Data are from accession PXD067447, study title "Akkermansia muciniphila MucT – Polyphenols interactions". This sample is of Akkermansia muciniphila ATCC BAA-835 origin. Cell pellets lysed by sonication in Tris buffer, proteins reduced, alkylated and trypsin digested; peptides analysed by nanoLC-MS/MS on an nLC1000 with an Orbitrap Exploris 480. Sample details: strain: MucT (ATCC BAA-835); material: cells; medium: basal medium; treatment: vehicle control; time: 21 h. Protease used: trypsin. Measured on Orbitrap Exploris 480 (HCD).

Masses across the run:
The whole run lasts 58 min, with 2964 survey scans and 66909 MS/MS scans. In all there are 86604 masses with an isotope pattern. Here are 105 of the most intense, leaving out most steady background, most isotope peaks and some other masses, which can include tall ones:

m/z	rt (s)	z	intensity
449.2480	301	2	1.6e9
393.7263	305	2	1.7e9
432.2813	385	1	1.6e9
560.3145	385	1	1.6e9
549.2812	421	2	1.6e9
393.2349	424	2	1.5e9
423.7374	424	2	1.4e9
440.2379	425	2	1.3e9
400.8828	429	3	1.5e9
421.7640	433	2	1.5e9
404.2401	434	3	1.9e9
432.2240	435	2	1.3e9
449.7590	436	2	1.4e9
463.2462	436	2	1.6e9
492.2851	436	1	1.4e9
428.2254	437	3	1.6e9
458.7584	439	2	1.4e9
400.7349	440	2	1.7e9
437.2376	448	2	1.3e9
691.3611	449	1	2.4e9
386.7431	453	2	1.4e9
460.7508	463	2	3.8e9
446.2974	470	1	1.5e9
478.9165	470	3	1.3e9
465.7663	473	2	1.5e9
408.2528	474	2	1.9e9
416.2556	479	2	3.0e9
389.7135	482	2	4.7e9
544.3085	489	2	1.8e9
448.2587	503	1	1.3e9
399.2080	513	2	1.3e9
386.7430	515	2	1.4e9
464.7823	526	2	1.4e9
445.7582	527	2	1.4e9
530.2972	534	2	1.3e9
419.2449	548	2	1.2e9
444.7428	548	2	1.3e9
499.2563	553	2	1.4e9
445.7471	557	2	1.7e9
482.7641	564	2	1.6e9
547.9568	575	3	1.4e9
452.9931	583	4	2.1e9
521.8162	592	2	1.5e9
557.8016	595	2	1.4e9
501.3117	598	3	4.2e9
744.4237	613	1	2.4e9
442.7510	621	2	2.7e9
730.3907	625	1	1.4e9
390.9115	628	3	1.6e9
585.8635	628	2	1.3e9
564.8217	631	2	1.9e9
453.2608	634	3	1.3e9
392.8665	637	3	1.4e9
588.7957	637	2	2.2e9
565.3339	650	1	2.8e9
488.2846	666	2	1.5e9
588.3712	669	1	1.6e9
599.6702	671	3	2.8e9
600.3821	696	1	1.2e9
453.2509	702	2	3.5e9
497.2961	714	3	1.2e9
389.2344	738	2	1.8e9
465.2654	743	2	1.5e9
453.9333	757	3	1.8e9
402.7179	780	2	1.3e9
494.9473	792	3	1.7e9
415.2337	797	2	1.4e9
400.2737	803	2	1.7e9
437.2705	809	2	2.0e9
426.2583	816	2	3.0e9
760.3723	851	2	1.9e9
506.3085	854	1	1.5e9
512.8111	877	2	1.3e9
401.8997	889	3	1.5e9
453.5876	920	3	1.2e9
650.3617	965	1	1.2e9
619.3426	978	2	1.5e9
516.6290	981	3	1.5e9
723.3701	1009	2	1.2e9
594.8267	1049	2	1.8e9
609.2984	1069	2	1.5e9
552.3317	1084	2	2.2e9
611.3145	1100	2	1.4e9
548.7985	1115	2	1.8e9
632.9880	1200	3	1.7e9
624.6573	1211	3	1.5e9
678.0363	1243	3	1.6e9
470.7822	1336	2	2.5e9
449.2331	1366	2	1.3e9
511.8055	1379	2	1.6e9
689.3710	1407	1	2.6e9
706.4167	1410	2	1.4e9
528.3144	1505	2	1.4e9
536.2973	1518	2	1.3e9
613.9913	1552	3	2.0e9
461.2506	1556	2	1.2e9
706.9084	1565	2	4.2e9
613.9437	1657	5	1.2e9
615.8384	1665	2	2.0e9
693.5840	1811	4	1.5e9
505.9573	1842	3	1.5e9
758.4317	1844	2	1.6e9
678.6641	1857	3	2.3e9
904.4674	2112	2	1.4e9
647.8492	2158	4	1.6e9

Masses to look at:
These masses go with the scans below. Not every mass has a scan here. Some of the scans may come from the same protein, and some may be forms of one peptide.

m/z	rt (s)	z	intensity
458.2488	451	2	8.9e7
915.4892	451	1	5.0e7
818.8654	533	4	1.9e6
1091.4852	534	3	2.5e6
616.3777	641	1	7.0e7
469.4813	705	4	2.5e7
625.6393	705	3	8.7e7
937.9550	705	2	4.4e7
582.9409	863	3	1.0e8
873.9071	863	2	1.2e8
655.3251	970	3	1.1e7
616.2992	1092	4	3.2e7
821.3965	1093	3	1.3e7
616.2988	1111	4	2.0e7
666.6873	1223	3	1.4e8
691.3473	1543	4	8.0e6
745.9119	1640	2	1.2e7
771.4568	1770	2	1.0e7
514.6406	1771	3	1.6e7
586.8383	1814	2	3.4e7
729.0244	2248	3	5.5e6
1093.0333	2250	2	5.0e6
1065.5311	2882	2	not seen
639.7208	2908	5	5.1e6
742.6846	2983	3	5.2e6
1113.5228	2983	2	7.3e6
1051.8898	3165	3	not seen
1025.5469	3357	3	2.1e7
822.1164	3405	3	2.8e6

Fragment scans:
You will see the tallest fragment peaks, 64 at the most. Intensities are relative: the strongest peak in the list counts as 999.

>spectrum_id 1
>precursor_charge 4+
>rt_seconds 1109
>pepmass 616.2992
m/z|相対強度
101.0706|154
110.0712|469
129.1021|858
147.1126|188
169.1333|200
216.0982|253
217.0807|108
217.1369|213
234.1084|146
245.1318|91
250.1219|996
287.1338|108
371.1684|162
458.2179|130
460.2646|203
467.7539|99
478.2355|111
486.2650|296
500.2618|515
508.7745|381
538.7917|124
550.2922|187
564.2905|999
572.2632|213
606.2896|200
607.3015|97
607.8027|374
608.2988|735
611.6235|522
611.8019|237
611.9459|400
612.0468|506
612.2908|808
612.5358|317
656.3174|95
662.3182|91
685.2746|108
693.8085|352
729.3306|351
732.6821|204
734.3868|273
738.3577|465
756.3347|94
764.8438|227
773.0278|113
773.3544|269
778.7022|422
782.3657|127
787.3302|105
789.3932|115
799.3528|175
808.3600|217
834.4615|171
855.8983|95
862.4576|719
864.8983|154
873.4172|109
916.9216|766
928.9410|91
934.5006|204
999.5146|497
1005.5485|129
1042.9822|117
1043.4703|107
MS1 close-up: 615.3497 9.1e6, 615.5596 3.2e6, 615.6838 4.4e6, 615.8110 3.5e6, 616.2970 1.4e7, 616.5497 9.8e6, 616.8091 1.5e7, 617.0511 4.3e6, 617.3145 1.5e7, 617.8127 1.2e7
Identified fragments:
y2	250.1219
y1-H2O	129.1021
precursor-NH3^4	612.0468
b21^3	738.3577
y22^3	778.7022
b13^2	693.8085
b14^2	729.3306
y6	734.3868
precursor-H2O^4	611.8019
b15^2	764.8438
b16^2	808.3600
b11^2	572.2632
y8	934.5006
y5	606.2896
y1	147.1126
b16-H2O^2	799.3528
imm. Q	101.0706
b17^2	864.8983
b9^2	458.2179
y9	1005.5485
y10^2	538.7917
y4	478.2355
y8^2	467.7539
b17-H2O^2	855.8983
b15-NH3^2	756.3347
b18^2	928.9410
b19^3	662.3182
Top candidate: KGGGSEDRQPMQDAASLKQLDCK
Match probability: 99%
From: Uncharacterized protein (Amuc_1129, B2UR70)
Likely interfering peptide: GRFVPFSAHQS (2+), giving y2 234.1084, y3 371.1684, b4 460.2646, y7 773.3544, b8 862.4576, b9 999.5146

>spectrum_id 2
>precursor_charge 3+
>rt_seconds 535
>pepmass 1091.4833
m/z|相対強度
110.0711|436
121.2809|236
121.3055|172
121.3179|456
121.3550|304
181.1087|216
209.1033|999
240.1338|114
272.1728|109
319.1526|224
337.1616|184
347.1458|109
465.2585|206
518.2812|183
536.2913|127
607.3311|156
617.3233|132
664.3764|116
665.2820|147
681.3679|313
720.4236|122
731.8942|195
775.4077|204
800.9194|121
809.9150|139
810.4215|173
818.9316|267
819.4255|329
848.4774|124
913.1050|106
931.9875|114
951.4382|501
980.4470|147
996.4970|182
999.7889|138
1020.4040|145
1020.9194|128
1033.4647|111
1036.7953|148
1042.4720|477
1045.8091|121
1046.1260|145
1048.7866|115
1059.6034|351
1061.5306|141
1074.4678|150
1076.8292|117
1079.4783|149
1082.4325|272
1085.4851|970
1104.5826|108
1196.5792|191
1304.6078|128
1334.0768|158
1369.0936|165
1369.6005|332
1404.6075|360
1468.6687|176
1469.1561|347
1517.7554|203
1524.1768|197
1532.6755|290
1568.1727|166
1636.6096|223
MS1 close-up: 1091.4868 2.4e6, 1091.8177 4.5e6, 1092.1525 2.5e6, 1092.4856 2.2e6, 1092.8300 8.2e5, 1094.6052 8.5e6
Identified fragments:
b2	209.1033
precursor-H2O^3	1085.4851
imm. H	110.0711
y25^2	1404.6075
y24^2 13C	1369.6005
b12^2	681.3679
y27^2	1532.6755
b15^2	818.9316
b3-H2O	319.1526
y14	1636.6096
a2	181.1087
b4	465.2585
b14^2	775.4077
y27-NH3^2	1524.1768
b13^2	731.8942
b21^2	1196.5792
b3	337.1616
b5-H2O	518.2812
b18^2	996.4970
y26^2	1468.6687
b15-NH3^2	810.4215
y28^2	1568.1727
y24^2	1369.0936
b6	607.3311
y18^2	1020.4040
b15-H2O^2	809.9150
b11^2	617.3233
b23^2	1304.6078
b5	536.2913
b8	848.4774
b7	720.4236
b17^2	931.9875
b10	1104.5826
Top candidate: HAQKAALQQQEKTSSPEEERDSEEDSGEE
Match probability: 99%
From: Uncharacterized protein (Amuc_1129, B2UR70)

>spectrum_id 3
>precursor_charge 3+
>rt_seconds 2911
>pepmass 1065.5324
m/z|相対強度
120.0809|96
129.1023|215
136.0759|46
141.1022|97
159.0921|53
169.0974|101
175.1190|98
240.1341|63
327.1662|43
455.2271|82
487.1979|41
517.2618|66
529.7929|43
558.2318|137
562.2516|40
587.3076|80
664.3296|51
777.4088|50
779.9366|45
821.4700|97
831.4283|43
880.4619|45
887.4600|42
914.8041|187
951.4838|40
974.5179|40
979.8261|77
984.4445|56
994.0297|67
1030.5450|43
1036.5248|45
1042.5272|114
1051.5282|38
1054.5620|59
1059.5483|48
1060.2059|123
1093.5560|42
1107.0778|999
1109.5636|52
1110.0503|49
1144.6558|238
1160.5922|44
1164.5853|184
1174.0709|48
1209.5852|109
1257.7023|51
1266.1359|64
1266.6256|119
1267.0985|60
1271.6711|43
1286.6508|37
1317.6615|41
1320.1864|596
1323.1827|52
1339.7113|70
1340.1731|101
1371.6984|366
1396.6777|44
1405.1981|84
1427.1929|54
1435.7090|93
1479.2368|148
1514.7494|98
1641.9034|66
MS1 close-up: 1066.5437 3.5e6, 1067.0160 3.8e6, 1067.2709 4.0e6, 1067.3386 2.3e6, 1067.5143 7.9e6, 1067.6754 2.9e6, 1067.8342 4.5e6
Identified fragments:
y22^2	1209.5852
y1	175.1190
y13-H2O	1514.7494
imm. F	120.0809
y25^2	1405.1981
y10^2	587.3076
y26^3	979.8261
b4	517.2618
y23^2	1266.1359
imm. W	159.0921
y20^2	1109.5636
b5	664.3296
b6	777.4088
y21^2	1174.0709
b9-NH3	1059.5483
y25-NH3^2	1396.6777
b7-NH3	831.4283
y9^2	529.7929
y16^2	887.4600
Top candidate: AWKMFLAEVSEEGLALMDDQTAREAARR
Match probability: 90%
From: Uncharacterized protein (Amuc_1129, B2UR70)

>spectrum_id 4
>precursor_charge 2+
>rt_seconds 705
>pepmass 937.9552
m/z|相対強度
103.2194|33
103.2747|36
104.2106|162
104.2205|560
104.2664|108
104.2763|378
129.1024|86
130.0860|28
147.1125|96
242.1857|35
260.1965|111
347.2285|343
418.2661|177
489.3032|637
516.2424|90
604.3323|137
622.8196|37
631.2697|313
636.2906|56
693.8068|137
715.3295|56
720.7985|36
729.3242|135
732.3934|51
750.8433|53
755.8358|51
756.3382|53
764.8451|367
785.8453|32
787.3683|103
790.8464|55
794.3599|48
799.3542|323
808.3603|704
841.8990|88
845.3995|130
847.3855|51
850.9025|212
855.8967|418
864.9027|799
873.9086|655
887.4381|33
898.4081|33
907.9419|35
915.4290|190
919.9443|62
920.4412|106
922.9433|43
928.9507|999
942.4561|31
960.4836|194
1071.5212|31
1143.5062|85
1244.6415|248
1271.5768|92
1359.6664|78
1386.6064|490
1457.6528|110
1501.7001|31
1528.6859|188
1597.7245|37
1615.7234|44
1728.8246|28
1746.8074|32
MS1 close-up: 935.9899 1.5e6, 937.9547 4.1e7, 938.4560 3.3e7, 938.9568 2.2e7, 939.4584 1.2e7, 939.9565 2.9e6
Relative to scan 1, the neutral mass is about 587.27 Da lighter. The peaks in common include that scan's b13^2, b14^2, b15^2, b16^2, b17^2 and y1. Shifted by that mass: scan 1's y8 to 347.2285 (y3 here), y9 to 418.2661 (y4 here).
Identified fragments:
precursor-H2O^2	928.9507
b17^2	864.9027
b16^2	808.3603
y17^2	873.9086
y5	489.3032
b13	1386.6064
b17-H2O^2	855.8967
b15^2	764.8451
y3	347.2285
b16-H2O^2	799.3542
b7	631.2697
y11	1244.6415
y9	960.4836
b9	915.4290
b15	1528.6859
y4	418.2661
y6	604.3323
b13^2	693.8068
b14^2	729.3242
y16^2	845.3995
y2	260.1965
b14	1457.6528
b8	787.3683
y1	147.1125
b12	1271.5768
b6	516.2424
y1-H2O	129.1024
y12	1359.6664
b12^2	636.2906
b15-NH3^2	756.3382
b15-H2O^2	755.8358
y7	732.3934
b16	1615.7234
y11^2	622.8196
y2-H2O	242.1857
b9-NH3	898.4081
a9	887.4381
y17	1746.8074
y10-NH3	1071.5212
y1-NH3	130.0860
Top candidate: KGGGSEDRQPMQDAASLK
Match probability: 99%
From: Uncharacterized protein (Amuc_1129, B2UR70)

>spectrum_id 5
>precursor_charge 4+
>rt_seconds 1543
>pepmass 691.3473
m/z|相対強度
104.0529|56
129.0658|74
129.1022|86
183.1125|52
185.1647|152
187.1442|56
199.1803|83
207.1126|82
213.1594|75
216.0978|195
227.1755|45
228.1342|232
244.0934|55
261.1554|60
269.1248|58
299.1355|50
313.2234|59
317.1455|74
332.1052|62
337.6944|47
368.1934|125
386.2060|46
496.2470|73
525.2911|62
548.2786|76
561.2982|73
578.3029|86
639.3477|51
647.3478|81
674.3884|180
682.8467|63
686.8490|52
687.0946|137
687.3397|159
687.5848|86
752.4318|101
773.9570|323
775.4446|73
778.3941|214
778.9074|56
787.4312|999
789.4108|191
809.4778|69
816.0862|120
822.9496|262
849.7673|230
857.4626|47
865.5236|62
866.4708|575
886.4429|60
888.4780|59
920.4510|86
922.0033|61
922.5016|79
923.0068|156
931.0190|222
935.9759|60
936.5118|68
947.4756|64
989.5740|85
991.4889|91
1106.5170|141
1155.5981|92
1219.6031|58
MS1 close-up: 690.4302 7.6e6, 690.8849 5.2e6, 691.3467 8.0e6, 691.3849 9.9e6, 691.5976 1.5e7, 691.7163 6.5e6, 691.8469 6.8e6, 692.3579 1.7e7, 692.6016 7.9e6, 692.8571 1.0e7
Identified fragments:
y21^3	849.7673
y19^3	778.3941
b2	216.0978
y6	789.4108
y5	674.3884
precursor-NH3^4 13C	687.3397
y9	1106.5170
precursor-NH3^4	687.0946
y20^3	816.0862
y8	991.4889
y1-H2O	129.1022
precursor-NH3^4 13C2	687.5848
y7	920.4510
b3	317.1455
y8^2	496.2470
y4	561.2982
b15^2	886.4429
y10	1219.6031
imm. M	104.0529
precursor-H2O^4	686.8490
b3-H2O	299.1355
y5^2	337.6944
y6-H2O^2	386.2060
Top candidate: TNTISEREKQDQLLDAMDLEREK
Match probability: 90%
From: Elongation factor 4 (lepA, B2UQX7)
Likely interfering peptide: AGVISAPEGSTLTLKVSASQR (3+), giving b2 129.0658, b3 228.1342, y5 548.2786, y6 647.3478, y7 775.4446, y9 989.5740

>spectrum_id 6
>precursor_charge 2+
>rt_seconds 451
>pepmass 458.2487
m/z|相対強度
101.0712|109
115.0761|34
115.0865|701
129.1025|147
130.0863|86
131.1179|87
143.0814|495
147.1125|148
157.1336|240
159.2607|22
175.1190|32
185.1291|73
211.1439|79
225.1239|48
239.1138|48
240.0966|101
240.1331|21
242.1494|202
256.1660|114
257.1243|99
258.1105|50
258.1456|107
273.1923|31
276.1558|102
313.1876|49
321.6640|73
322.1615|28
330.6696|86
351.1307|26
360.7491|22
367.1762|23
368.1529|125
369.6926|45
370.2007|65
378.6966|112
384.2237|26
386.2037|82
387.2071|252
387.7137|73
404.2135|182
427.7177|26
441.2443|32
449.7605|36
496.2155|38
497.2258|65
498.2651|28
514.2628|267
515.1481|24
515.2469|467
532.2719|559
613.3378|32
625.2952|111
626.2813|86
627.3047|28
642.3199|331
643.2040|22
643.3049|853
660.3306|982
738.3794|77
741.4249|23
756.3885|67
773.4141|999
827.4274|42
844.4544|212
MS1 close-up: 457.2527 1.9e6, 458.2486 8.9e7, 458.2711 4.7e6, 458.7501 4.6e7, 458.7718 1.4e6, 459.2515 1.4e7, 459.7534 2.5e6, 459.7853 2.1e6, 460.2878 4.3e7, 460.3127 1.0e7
Identified fragments:
y6	773.4141
y5	660.3306
y5-NH3	643.3049
a2	115.0865
y4	532.2719
b2	143.0814
y4-NH3	515.2469
y5-H2O	642.3199
y4-H2O	514.2628
y6^2	387.2071
int AL-CO	157.1336
y7	844.4544
int LQ	242.1494
y3	404.2135
y1	147.1125
y1-H2O	129.1025
b3	256.1660
y6-NH3^2	378.6966
imm. Q	101.0712
y2-H2O	258.1456
y2	276.1558
int QE-H2O	240.0966
int QQ	257.1243
y5^2	330.6696
y1-NH3	130.0863
y3-H2O	386.2037
int AL	185.1291
y5-H2O^2	321.6640
y6-NH3	756.3885
int QE	258.1105
int ALQ	313.1876
y7-NH3	827.4274
int ALQQ	441.2443
int LQQQ	498.2651
b4	384.2237
Top candidate: AALQQQEK
Match probability: 99%
From: Uncharacterized protein (Amuc_1129, B2UR70)

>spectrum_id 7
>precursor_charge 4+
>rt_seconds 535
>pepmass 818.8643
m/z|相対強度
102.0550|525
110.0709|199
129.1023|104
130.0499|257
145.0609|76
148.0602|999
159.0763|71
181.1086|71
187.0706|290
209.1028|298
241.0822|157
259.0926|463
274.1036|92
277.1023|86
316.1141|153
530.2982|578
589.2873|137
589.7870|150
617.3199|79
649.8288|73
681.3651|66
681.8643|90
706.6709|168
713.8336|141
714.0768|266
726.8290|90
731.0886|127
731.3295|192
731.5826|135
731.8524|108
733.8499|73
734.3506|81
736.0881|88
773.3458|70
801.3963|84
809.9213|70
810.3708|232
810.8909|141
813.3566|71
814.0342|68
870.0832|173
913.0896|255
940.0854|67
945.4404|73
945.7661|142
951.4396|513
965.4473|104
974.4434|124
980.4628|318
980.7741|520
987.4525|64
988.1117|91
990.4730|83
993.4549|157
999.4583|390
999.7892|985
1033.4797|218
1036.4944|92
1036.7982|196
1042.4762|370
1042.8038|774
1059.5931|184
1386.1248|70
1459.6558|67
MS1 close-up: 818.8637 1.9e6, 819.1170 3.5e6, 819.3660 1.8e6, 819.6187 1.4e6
The same neutral mass as scan 2, in a different charge state and at about the same time. Shared peaks include that scan's b2, b11^2 and b12^2.
Identified fragments:
y1	148.0602
b27^3 13C	999.7892
b28^3 13C	1042.8038
imm. E	102.0550
b25^3	951.4396
y2-H2O	259.0926
b27^3	999.4583
b28^3	1042.4762
b26^3	980.4628
b2	209.1028
y1-H2O	130.0499
b24^3	913.0896
imm. H	110.0709
b23^3	870.0832
y3-H2O	316.1141
int SGE	274.1036
b12^2 13C	681.8643
y2	277.1023
b11^2	617.3199
a2	181.1086
b15-H2O^2	809.9213
y26-H2O^2	1459.6558
b12^2	681.3651
Top candidate: HAQKAALQQQEKTSSPEEERDSEEDSGEE
Match probability: 90%
From: Uncharacterized protein (Amuc_1129, B2UR70)

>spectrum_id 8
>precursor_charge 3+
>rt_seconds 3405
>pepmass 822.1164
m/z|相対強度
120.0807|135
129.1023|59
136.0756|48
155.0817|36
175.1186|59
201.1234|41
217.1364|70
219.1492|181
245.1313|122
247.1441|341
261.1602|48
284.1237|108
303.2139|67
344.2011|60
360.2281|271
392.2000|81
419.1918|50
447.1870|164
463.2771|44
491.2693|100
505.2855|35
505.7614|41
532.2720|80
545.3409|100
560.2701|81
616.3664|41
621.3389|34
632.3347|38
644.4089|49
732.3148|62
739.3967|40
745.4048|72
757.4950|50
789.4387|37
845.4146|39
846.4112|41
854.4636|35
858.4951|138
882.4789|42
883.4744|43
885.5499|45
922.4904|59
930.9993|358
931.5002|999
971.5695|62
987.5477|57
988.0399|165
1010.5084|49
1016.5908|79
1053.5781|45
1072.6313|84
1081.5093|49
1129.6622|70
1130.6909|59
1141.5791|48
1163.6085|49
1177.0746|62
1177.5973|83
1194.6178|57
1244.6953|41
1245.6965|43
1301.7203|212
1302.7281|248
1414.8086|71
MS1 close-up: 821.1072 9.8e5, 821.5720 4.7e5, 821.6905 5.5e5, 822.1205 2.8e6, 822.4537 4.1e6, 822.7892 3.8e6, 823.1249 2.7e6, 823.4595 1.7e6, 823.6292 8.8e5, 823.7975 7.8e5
Identified fragments:
y16^2	930.9993
b2	247.1441
b3	360.2281
y11 13C	1302.7281
y11	1301.7203
a2	219.1492
int PGEY	447.1870
imm. F	120.0807
int IM	245.1313
int PGE	284.1237
y4	545.3409
b4	491.2693
int FIM	392.2000
int PGEYI	560.2701
y8	1016.5908
y12	1414.8086
int IM-CO	217.1364
y2	303.2139
y16-NH3^2	922.4904
y1	175.1186
y17^2	987.5477
y6	757.4950
y5	644.4089
b10	1163.6085
int FI	261.1602
imm. Y	136.0756
y7	885.5499
a4	463.2771
y10 13C	1245.6965
y15^2	882.4789
y10	1244.6953
y13^2	789.4387
int PG	155.0817
int FIML	505.2855
Top candidate: VFIMLPGEYIGDIMQLVLEKR
Match probability: 99%
From: Elongation factor 4 (lepA, B2UQX7)

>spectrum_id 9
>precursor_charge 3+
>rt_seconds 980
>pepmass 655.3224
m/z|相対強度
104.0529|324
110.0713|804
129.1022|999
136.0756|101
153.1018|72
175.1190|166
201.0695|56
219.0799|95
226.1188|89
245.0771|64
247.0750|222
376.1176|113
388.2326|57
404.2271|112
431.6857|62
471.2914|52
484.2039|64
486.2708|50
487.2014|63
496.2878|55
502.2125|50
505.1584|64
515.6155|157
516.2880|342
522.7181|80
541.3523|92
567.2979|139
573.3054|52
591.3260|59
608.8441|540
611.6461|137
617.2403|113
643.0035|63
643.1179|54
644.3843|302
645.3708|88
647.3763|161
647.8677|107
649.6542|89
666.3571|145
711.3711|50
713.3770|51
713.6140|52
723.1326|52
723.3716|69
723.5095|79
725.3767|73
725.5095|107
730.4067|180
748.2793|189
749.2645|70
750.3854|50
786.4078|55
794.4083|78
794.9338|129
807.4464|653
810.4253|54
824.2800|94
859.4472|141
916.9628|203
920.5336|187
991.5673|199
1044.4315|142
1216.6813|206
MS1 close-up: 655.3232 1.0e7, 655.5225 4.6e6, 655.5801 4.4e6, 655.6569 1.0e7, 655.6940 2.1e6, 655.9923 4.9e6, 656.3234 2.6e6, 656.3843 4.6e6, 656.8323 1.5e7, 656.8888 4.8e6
Identified fragments:
y6	807.4464
y10^2	608.8441
y4	516.2880
imm. M	104.0529
y5	644.3843
b2	247.0750
y10	1216.6813
y15^2	916.9628
y8	991.5673
b6	748.2793
y7	920.5336
y12^2	730.4067
y1	175.1190
y11^2	666.3571
b9	1044.4315
y14^2	859.4472
y15^3	611.6461
y13^2	794.9338
b3	376.1176
y6^2	404.2271
imm. Y	136.0756
a2	219.0799
precursor-NH3^3	649.6542
int PQ	226.1188
b9^2	522.7181
int DE	245.0771
b4	505.1584
b8^2	487.2014
y3	388.2326
y8^2	496.2878
y13-NH3^2	786.4078
int PQAIY	573.3054
int DEEK	502.2125
Top candidate: MDEEKDPQAIYKQNVR
Match probability: 99%
From: Uncharacterized protein (Amuc_1365, B2UKR6)

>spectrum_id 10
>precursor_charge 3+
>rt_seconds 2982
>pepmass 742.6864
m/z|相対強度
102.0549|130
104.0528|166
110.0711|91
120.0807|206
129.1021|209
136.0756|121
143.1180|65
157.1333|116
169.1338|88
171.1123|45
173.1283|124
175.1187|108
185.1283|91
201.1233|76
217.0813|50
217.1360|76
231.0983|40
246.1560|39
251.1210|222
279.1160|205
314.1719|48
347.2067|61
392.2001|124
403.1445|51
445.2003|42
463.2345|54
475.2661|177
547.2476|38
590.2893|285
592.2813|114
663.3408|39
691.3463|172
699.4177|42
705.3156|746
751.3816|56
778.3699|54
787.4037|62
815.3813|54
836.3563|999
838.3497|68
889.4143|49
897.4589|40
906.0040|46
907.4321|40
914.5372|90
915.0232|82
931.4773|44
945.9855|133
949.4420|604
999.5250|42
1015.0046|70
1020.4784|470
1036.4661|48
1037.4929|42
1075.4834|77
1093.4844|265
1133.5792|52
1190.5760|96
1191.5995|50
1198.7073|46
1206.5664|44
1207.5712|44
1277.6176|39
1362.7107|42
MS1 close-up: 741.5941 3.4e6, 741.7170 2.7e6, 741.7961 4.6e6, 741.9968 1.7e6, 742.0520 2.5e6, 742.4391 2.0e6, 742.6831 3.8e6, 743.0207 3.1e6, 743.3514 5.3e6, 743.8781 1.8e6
Identified fragments:
y7	836.3563
y6	705.3156
y8	949.4420
y9	1020.4784
y5	590.2893
b10	1093.4844
a2	251.1210
imm. F	120.0807
b2	279.1160
y4	475.2661
b6	691.3463
imm. M	104.0528
imm. E	102.0549
b3	392.2001
int LA-CO	157.1333
b5	592.2813
y1	175.1187
y11	1190.5760
int LA	185.1283
b10-H2O	1075.4834
int GL-CO	143.1180
y3	347.2067
b7	778.3699
b4	463.2345
int SEEG	403.1445
int SE	217.0813
b8-H2O	889.4143
b9	1036.4661
int LAE	314.1719
int GL	171.1123
b11 13C	1207.5712
b11	1206.5664
b8	907.4321
y2	246.1560
b12	1277.6176
Top candidate: MFLAEVSEEGLALMDDQTAR
Match probability: 99%
From: Uncharacterized protein (Amuc_1129, B2UR70)

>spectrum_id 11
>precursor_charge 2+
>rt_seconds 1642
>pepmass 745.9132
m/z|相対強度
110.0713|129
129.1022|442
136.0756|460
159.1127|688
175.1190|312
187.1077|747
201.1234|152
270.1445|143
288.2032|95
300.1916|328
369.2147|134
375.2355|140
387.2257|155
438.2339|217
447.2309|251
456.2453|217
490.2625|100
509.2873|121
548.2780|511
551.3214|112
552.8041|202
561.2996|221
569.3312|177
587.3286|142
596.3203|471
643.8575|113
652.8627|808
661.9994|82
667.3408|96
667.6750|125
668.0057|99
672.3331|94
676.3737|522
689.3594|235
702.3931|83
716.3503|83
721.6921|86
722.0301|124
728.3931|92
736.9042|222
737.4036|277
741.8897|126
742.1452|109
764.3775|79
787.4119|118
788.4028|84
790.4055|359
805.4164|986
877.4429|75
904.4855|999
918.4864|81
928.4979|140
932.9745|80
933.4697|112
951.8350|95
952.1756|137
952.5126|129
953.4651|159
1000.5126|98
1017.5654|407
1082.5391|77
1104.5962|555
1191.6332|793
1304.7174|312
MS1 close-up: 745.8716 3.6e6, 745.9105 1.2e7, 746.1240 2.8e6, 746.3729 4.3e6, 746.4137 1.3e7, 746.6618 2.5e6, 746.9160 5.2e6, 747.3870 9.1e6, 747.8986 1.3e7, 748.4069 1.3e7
Identified fragments:
y8	904.4855
y7	805.4164
y12^2	652.8627
y11	1191.6332
b2	187.1077
a2	159.1127
y10	1104.5962
y6	676.3737
y5	548.2780
y11^2	596.3203
y9	1017.5654
b3	300.1916
y1	175.1190
y12	1304.7174
precursor-NH3^2	737.4036
y4	447.2309
precursor-H2O^2	736.9042
b5-H2O	456.2453
y10^2	552.8041
b6-H2O	569.3312
b4	387.2257
int LS	201.1234
b4-H2O	369.2147
y9^2	509.2873
y7-H2O	787.4119
y12-H2O^2	643.8575
y13^2	702.3931
Top candidate: SVLSSLVEKTGTNR
Match probability: 99%
From: TraB/GumN family protein (Amuc_1419, B2UKW9)
Likely interfering peptide: IAYREMPEELRGKYQYYTQADLSR (4+), giving y3 375.2355, y4 490.2625, y5 561.2996, y6 689.3594, b6 764.3775, y7 790.4055, y8 953.4651

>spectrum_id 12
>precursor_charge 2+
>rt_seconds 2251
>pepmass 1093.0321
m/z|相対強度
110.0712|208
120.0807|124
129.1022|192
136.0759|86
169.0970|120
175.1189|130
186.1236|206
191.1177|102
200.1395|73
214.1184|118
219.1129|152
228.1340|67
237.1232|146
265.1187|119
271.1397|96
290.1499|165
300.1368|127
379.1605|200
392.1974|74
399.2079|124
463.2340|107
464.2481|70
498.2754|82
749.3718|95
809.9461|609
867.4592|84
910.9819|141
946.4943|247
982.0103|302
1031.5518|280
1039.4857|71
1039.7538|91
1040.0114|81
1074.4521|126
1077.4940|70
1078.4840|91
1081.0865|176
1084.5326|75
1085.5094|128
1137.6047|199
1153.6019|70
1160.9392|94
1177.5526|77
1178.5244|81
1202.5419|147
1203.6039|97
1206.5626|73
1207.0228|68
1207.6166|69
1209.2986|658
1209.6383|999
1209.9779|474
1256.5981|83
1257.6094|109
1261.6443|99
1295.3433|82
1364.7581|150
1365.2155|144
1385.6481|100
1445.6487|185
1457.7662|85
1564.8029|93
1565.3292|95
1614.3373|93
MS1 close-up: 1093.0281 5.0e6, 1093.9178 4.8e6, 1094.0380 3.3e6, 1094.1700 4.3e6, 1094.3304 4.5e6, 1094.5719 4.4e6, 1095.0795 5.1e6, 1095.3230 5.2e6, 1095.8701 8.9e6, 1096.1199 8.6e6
Identified fragments:
y1-H2O	129.1022
y4	463.2340
imm. Y	136.0759
precursor-NH3^2	1084.5326
y3	392.1974
Top candidate: MTRTDSLEAGDVGYIIANMK
Match probability: 60%
From: Elongation factor 4 (lepA, B2UQX7), if the peptide is right

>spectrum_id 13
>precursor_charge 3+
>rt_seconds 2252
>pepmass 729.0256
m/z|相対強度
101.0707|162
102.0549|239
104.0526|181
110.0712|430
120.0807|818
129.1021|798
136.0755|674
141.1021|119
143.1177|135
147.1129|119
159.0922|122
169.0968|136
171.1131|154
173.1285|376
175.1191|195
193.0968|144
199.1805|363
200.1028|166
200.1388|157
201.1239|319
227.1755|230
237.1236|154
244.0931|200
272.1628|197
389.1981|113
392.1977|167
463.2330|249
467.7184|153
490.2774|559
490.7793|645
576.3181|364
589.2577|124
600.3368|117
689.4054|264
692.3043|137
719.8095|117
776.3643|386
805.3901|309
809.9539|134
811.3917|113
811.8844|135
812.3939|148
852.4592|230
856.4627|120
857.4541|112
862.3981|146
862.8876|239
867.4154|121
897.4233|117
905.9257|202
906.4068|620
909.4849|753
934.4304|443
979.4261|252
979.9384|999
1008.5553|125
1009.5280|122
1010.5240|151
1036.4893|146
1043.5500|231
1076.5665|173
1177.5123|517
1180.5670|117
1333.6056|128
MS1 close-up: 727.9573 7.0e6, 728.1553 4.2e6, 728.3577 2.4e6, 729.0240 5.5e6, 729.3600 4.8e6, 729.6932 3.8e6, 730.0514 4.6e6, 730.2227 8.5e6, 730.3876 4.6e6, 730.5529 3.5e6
Identified fragments:
y1-H2O	129.1021
y8	909.4849
imm. Y	136.0755
b11	1177.5123
b8	934.4304
y5	576.3181
b7	805.3901
y6	689.4054
y4	463.2330
imm. E	102.0549
y7	852.4592
int AGD	244.0931
imm. M	104.0526
y3	392.1977
b8^2	467.7184
b6	692.3043
b13	1333.6056
y9	1008.5553
b11^2	589.2577
y1	147.1129
b3	389.1981
Top candidate: MTRTDSLEAGDVGYIIANMK
Match probability: 99%
From: Elongation factor 4 (lepA, B2UQX7)

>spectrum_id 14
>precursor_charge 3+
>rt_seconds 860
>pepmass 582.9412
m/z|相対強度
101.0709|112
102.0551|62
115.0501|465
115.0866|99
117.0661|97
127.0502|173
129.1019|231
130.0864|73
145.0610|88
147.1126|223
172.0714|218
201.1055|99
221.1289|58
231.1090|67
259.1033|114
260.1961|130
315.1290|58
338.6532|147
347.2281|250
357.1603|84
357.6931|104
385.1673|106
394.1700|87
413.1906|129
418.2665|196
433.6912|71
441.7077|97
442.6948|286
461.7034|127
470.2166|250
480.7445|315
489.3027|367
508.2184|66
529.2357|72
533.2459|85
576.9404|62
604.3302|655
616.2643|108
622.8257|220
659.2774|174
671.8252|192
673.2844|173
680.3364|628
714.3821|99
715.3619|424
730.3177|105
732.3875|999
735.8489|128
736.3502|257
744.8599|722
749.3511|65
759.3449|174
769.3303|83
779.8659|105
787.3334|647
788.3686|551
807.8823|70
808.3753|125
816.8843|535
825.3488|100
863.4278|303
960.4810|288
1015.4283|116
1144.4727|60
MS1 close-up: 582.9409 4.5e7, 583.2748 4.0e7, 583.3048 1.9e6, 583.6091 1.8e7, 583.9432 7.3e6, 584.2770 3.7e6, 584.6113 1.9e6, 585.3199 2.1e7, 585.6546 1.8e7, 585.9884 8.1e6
Against scan 4, this peptide measures about 128.09 Da lighter. Shared peaks include scan 4's y2, y3, y4, y5, y6, y7, y9 and y11^2. Moved by the same mass: that scan's b8 to 659.2774 (b7 here), b9 to 787.3334 (b8 here).
Identified fragments:
y7	732.3875
y13^2	744.8599
y6	604.3302
b8	787.3334
y12^2	680.3364
y14^2	788.3686
y15^2	816.8843
b2	115.0501
y7-NH3	715.3619
y5	489.3027
y9^2	480.7445
y8	863.4278
y9	960.4810
b9^2	442.6948
y13-NH3^2	736.3502
y3	347.2281
y1-H2O	129.1019
y1	147.1126
y11^2	622.8257
b3	172.0714
y4	418.2665
y12-NH3^2	671.8252
b7	659.2774
int GS-H2O	127.0502
y2	260.1961
y13-H2O^2	735.8489
y15-NH3^2	808.3753
b10	1015.4283
b4	259.1033
imm. Q	101.0709
b8-H2O^2	385.1673
y14-NH3^2	779.8659
y7-H2O^2	357.6931
y7-H2O	714.3821
int GS-CO	117.0661
int GS	145.0610
b8^2	394.1700
int QPM	357.1603
y1-NH3	130.0864
int EDRQ	529.2357
b9-H2O^2	433.6912
y15-H2O^2	807.8823
a4	231.1090
b10^2	508.2184
precursor-H2O^3	576.9404
imm. E	102.0551
int QDA	315.1290
Top candidate: GGGSEDRQPMQDAASLK
Match probability: 99%
From: Uncharacterized protein (Amuc_1129, B2UR70)

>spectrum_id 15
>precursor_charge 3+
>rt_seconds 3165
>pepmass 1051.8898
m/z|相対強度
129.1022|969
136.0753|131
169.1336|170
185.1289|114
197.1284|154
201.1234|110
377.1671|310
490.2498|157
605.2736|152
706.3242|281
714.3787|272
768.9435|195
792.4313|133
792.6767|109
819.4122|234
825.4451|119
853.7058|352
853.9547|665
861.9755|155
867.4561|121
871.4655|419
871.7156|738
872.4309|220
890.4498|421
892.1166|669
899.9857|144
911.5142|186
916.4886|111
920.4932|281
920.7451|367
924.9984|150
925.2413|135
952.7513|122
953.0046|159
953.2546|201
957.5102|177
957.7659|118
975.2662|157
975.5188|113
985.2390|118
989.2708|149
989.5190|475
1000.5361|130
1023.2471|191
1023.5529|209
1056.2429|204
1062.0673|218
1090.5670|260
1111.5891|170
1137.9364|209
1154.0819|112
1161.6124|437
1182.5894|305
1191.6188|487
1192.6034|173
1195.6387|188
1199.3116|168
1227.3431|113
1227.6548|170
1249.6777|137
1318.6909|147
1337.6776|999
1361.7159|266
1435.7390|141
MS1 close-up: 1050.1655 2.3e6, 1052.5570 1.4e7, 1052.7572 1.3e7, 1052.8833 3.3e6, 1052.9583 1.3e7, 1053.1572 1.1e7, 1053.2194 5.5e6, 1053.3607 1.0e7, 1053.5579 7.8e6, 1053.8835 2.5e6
Identified fragments: -
Top candidate: not identified

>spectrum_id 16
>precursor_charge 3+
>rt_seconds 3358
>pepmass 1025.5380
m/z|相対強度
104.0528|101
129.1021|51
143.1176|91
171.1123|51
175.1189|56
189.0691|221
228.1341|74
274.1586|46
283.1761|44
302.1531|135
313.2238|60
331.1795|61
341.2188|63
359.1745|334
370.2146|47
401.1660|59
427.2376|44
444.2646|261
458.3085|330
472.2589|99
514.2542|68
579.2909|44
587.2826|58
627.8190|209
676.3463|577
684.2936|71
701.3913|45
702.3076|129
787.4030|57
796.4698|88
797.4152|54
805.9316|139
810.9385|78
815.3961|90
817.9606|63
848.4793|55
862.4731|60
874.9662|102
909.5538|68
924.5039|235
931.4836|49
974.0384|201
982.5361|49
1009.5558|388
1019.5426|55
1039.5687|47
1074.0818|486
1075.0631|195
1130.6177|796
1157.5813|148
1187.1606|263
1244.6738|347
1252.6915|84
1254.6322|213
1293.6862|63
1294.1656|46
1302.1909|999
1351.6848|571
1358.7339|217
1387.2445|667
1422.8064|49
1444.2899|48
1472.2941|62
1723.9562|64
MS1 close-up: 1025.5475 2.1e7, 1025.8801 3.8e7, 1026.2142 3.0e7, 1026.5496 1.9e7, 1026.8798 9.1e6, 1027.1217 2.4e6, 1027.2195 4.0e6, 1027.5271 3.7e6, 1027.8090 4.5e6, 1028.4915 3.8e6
Identified fragments:
y23^2	1302.1909
y20^2	1130.6177
y25^2	1387.2445
y12^2	676.3463
y12	1351.6848
y19^2	1074.0818
y18^2	1009.5558
y22^2	1244.6738
b4	359.1745
y4	458.3085
y21^2	1187.1606
a5	444.2646
y16^2	924.5039
b2	189.0691
y24^2	1358.7339
y11	1254.6322
y11^2	627.8190
y17^2	974.0384
y10	1157.5813
b15^2	805.9316
b3	302.1531
b7	702.3076
y15^2	874.9662
imm. M	104.0528
b5	472.2589
int GI-CO	143.1176
b8	815.3961
y14^2	810.9385
int VQ	228.1341
int GIGI	341.2188
y27^2	1472.2941
a4	331.1795
b16^2	862.4731
int GIDD	401.1660
b6	587.2826
a8	787.4030
y1	175.1189
precursor-H2O^3	1019.5426
b15-NH3^2	797.4152
int GI	171.1123
y8	931.4836
a3	274.1586
y6	701.3913
y10^2	579.2909
Top candidate: MGIGIDDILEAVVQRIPPPETEQDGLLR
Match probability: 90%
From: Elongation factor 4 (lepA, B2UQX7)

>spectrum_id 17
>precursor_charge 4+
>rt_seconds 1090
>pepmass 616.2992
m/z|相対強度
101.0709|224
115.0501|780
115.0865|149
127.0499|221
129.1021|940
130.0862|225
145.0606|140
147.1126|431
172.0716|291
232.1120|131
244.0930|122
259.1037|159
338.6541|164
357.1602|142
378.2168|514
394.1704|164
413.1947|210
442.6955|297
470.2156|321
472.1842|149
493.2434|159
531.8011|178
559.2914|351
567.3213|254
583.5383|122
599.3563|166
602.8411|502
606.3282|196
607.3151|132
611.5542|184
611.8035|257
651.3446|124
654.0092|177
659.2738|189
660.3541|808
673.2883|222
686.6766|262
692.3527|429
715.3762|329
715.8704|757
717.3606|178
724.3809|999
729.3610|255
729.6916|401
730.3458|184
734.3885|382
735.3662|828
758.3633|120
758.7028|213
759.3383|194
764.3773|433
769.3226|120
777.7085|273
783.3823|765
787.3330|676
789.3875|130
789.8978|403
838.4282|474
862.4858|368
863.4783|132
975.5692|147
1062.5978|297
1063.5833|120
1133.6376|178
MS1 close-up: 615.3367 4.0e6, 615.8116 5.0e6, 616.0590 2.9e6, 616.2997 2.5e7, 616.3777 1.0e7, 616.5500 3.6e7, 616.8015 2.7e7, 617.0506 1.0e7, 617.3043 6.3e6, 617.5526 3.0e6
Compared with scan 14, this peptide measures about 715.37 Da heavier. Recurring here: scan 14's b2, b3, b4, b7, b8, b8^2, b9^2 and y1. Moved by the same mass, divided by the ion's charge: scan 14's y2 to 975.5692 (y8 here), y3 to 1062.5978 (y9 here), y4 to 1133.6376 (y10 here), y9^2 to 838.4282 (y15^2 here).
Identified fragments:
y13^2	724.3809
y1-H2O	129.1021
y19^3	735.3662
y12^2	660.3541
b2	115.0501
y21^3	783.3823
y13-NH3^2	715.8704
b8	787.3330
y3	378.2168
y11^2	602.8411
y15^2	838.4282
y20^3	764.3773
y1	147.1126
y18^3	692.3527
y14^2	789.8978
y6	734.3885
y7	862.4858
y15^3	559.2914
y13-H2O^2	715.3762
b9^2	442.6955
y9	1062.5978
b3	172.0716
precursor-H2O^4	611.8035
y10^2	567.3213
y1-NH3	130.0862
imm. Q	101.0709
int GS-H2O	127.0499
y5	606.3282
a8	759.3383
b7	659.2738
y9^2	531.8011
y6-NH3	717.3606
y10	1133.6376
y17^3	654.0092
b8^2	394.1704
y4	493.2434
b4	259.1037
int PMQD	472.1842
y8	975.5692
int QPM	357.1602
int GS	145.0606
int CK	232.1120
y12-H2O^2	651.3446
int QD	244.0930
b8-H2O	769.3226
Top candidate: GGGSEDRQPMQDAASLKQLDCKK
Match probability: 99%
From: Uncharacterized protein (Amuc_1129, B2UR70)

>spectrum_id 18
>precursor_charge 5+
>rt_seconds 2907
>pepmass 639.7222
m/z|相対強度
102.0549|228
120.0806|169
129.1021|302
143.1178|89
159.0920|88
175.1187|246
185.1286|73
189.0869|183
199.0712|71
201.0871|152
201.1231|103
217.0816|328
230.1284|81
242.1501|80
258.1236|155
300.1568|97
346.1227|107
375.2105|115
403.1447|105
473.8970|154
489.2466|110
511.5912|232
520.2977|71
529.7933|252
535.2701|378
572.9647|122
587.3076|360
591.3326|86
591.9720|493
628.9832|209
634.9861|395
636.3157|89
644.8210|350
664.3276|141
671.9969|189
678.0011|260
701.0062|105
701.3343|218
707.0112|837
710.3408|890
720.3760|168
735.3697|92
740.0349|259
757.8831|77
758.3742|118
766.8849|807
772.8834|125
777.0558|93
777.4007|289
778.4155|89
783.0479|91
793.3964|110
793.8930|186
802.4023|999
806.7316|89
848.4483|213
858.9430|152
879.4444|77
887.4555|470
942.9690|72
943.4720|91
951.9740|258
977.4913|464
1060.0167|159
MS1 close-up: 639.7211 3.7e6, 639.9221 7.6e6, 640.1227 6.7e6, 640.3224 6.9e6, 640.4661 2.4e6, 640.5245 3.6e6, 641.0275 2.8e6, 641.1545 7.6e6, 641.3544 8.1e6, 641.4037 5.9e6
The same neutral mass as scan 3, in a different charge state and at about the same time. The peaks in common include scan 3's b5, y1, y9^2, y10^2 and y16^2.
Identified fragments:
y14^2	802.4023
y12^2	710.3408
y19^3	707.0112
y13^2	766.8849
y16^3	591.9720
y16^2	887.4555
b8	977.4913
y17^3	634.9861
y14^3	535.2701
y10^2	587.3076
y11^2	644.8210
int SE	217.0816
y18^3	678.0011
y20^3	740.0349
y17^2	951.9740
y9^2	529.7933
y1	175.1187
y13^3	511.5912
imm. E	102.0549
y12-H2O^2	701.3343
b7	848.4483
y14-NH3^2	793.8930
int SE-CO	189.0869
imm. F	120.0806
y19^2	1060.0167
b2	258.1236
y12^3	473.8970
y15^2	858.9430
int AE	201.0871
b5	664.3276
y15^3	572.9647
y13-NH3^2	758.3742
y14-H2O^2	793.3964
b8^2	489.2466
int SEE	346.1227
int SEEG	403.1447
int AEV	300.1568
y21^3	783.0479
y17-H2O^2 13C	943.4720
y22^3	806.7316
precursor-NH3^5	636.3157
imm. W	159.0920
a2	230.1284
int GLA	242.1501
b16-H2O^2	879.4444
y13-H2O^2	757.8831
int LA	185.1286
y17-H2O^2	942.9690
int SE-H2O	199.0712
int KMFL	520.2977
Top candidate: AWKMFLAEVSEEGLALMDDQTAREAARR
Match probability: 99%
From: Uncharacterized protein (Amuc_1129, B2UR70)

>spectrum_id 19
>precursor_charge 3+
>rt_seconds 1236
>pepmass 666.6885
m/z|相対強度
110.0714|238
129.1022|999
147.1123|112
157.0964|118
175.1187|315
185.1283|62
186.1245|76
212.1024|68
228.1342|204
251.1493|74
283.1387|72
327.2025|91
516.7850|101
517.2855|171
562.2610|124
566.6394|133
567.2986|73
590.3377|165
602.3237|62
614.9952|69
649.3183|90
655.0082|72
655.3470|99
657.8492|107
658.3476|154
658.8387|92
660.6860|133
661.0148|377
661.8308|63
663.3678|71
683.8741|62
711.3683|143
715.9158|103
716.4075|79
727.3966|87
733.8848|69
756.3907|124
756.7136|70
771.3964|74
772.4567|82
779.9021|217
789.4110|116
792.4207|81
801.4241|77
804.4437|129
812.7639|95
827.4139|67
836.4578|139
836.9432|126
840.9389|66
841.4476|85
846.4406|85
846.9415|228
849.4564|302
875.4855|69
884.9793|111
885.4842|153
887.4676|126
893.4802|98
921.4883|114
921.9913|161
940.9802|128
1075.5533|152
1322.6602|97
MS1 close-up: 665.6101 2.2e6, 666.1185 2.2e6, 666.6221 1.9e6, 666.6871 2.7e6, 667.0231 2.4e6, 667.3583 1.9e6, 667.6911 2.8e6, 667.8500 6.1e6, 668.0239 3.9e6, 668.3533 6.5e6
Identified fragments: -
Top candidate: unidentified

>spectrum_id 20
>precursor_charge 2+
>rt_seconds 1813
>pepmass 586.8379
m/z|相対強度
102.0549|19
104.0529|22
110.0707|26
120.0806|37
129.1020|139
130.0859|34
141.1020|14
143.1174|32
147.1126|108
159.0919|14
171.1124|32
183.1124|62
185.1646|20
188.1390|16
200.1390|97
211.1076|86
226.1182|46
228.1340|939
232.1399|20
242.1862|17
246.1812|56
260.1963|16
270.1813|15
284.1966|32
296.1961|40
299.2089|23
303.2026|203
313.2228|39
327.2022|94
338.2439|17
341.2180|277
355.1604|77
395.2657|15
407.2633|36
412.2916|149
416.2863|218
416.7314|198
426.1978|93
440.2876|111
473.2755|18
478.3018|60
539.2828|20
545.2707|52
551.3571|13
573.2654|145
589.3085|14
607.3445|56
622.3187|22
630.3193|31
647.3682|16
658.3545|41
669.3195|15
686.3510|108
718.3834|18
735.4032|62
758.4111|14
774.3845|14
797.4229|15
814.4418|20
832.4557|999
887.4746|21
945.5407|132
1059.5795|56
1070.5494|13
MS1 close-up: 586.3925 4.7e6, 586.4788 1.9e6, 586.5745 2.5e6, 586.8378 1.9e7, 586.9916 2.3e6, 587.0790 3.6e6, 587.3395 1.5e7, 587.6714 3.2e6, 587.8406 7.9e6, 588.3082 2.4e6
Identified fragments:
y7	832.4557
b2	228.1340
b3	341.2180
y7^2	416.7314
int PQEAF	573.2654
y1-H2O	129.1020
y8	945.5407
int PQEAFI	686.3510
y1	147.1126
a2	200.1390
int PQEA	426.1978
b2-NH3	211.1076
int PQE	355.1604
y6	735.4032
y4	478.3018
y5	607.3445
y9	1059.5795
int PQ	226.1182
a3	313.2228
imm. F	120.0806
y3	407.2633
y1-NH3	130.0859
y7-H2O	814.4418
imm. E	102.0549
y8^2	473.2755
y6-NH3	718.3834
y2-H2O	242.1862
y2	260.1963
Top candidate: INIPQEAFIK
Match probability: 99%
From: Elongation factor 4 (lepA, B2UQX7)

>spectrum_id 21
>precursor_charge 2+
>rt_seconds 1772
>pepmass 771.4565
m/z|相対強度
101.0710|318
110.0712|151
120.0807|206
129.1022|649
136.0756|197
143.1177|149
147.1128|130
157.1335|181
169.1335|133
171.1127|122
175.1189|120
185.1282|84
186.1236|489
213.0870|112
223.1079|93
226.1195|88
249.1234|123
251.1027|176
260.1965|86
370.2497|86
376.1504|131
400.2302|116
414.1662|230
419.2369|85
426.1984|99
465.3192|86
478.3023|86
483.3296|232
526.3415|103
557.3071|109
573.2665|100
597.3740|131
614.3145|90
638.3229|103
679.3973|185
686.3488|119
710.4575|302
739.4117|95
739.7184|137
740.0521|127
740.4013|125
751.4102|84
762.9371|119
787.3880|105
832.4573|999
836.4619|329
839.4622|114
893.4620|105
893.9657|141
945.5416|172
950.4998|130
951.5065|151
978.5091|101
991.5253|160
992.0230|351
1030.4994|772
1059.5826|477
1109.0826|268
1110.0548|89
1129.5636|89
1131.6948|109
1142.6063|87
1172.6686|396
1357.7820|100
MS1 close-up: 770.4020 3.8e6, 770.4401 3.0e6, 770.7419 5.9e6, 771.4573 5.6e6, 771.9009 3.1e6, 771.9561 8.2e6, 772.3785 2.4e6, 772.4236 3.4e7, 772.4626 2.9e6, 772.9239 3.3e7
Against scan 20, the neutral mass is about 369.24 Da heavier. Recurring here: that scan's y1, y2, y4, y7, y8 and y9. Shifted by that mass: scan 20's b2 to 597.3740 (b6 here), b3 to 710.4575 (b7 here).
Identified fragments:
y7	832.4573
y1-H2O	129.1022
y9	1059.5826
y10	1172.6686
imm. Q	101.0710
b7	710.4575
b5	483.3296
imm. F	120.0807
y12^2	679.3973
a2	157.1335
y8	945.5416
b6	597.3740
y1	147.1128
precursor-NH3^2	762.9371
int PQEAFI	686.3488
int PQEAF	573.2665
y12	1357.7820
int PQEA	426.1984
b5-H2O	465.3192
y2	260.1965
y4	478.3023
b4	370.2497
b2	185.1282
Top candidate: AIGKINIPQEAFIK
Match probability: 99%
From: Elongation factor 4 (lepA, B2UQX7)
Likely interfering peptide: LSQPVGASAGCIFKNPPEIPAGR (3+), giving y1 175.1189, y4 400.2302, y7 739.4117, y8 836.4619, y9 950.4998

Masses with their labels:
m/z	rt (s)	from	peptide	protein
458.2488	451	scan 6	AALQQQEK	Uncharacterized protein (B2UR70)
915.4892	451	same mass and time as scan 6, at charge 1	AALQQQEK	Uncharacterized protein (B2UR70)
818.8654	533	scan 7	HAQKAALQQQEKTSSPEEERDSEEDSGEE	Uncharacterized protein (B2UR70)
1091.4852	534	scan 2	HAQKAALQQQEKTSSPEEERDSEEDSGEE	Uncharacterized protein (B2UR70)
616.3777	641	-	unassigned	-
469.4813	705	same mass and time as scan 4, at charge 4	KGGGSEDRQPMQDAASLK	Uncharacterized protein (B2UR70)
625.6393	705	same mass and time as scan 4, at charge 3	KGGGSEDRQPMQDAASLK	Uncharacterized protein (B2UR70)
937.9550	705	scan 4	KGGGSEDRQPMQDAASLK	Uncharacterized protein (B2UR70)
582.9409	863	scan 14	GGGSEDRQPMQDAASLK	Uncharacterized protein (B2UR70)
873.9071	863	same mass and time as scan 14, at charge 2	GGGSEDRQPMQDAASLK	Uncharacterized protein (B2UR70)
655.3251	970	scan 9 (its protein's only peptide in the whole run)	MDEEKDPQAIYKQNVR	Uncharacterized protein (B2UKR6) (rests on one peptide)
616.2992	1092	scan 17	GGGSEDRQPMQDAASLKQLDCKK	Uncharacterized protein (B2UR70)
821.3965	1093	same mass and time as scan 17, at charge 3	GGGSEDRQPMQDAASLKQLDCKK	Uncharacterized protein (B2UR70)
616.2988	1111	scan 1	KGGGSEDRQPMQDAASLKQLDCK	Uncharacterized protein (B2UR70)
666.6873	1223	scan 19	unassigned	-
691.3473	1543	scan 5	TNTISEREKQDQLLDAMDLEREK	lepA
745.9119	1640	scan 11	SVLSSLVEKTGTNR	TraB/GumN family protein (B2UKW9)
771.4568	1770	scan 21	AIGKINIPQEAFIK	lepA
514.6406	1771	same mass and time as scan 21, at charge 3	AIGKINIPQEAFIK	lepA
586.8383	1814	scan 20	INIPQEAFIK	lepA
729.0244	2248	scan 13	MTRTDSLEAGDVGYIIANMK	lepA
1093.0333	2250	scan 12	MTRTDSLEAGDVGYIIANMK (uncertain)	lepA, if the peptide is right
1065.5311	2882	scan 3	AWKMFLAEVSEEGLALMDDQTAREAARR	Uncharacterized protein (B2UR70)
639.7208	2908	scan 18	AWKMFLAEVSEEGLALMDDQTAREAARR	Uncharacterized protein (B2UR70)
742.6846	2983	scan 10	MFLAEVSEEGLALMDDQTAR	Uncharacterized protein (B2UR70)
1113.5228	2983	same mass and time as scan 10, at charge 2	MFLAEVSEEGLALMDDQTAR	Uncharacterized protein (B2UR70)
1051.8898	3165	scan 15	unassigned	-
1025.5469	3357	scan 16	MGIGIDDILEAVVQRIPPPETEQDGLLR	lepA
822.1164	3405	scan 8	VFIMLPGEYIGDIMQLVLEKR	lepA

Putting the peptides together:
- Scans 1, 2, 3, 4, 6, 7, 10, 14, 17 and 18: 8 peptides of Uncharacterized protein (Amuc_1129, B2UR70). These scans cover residues 173-196, 201-228 and 245-273 of its 273 residues.
- Scans 5, 8, 13, 16, 20 and 21: 6 peptides of Elongation factor 4 (lepA, B2UQX7). These scans cover residues 30-52, 167-194, 246-265, 408-428 and 580-593 of its 599 residues. Scan 12 may belong here too.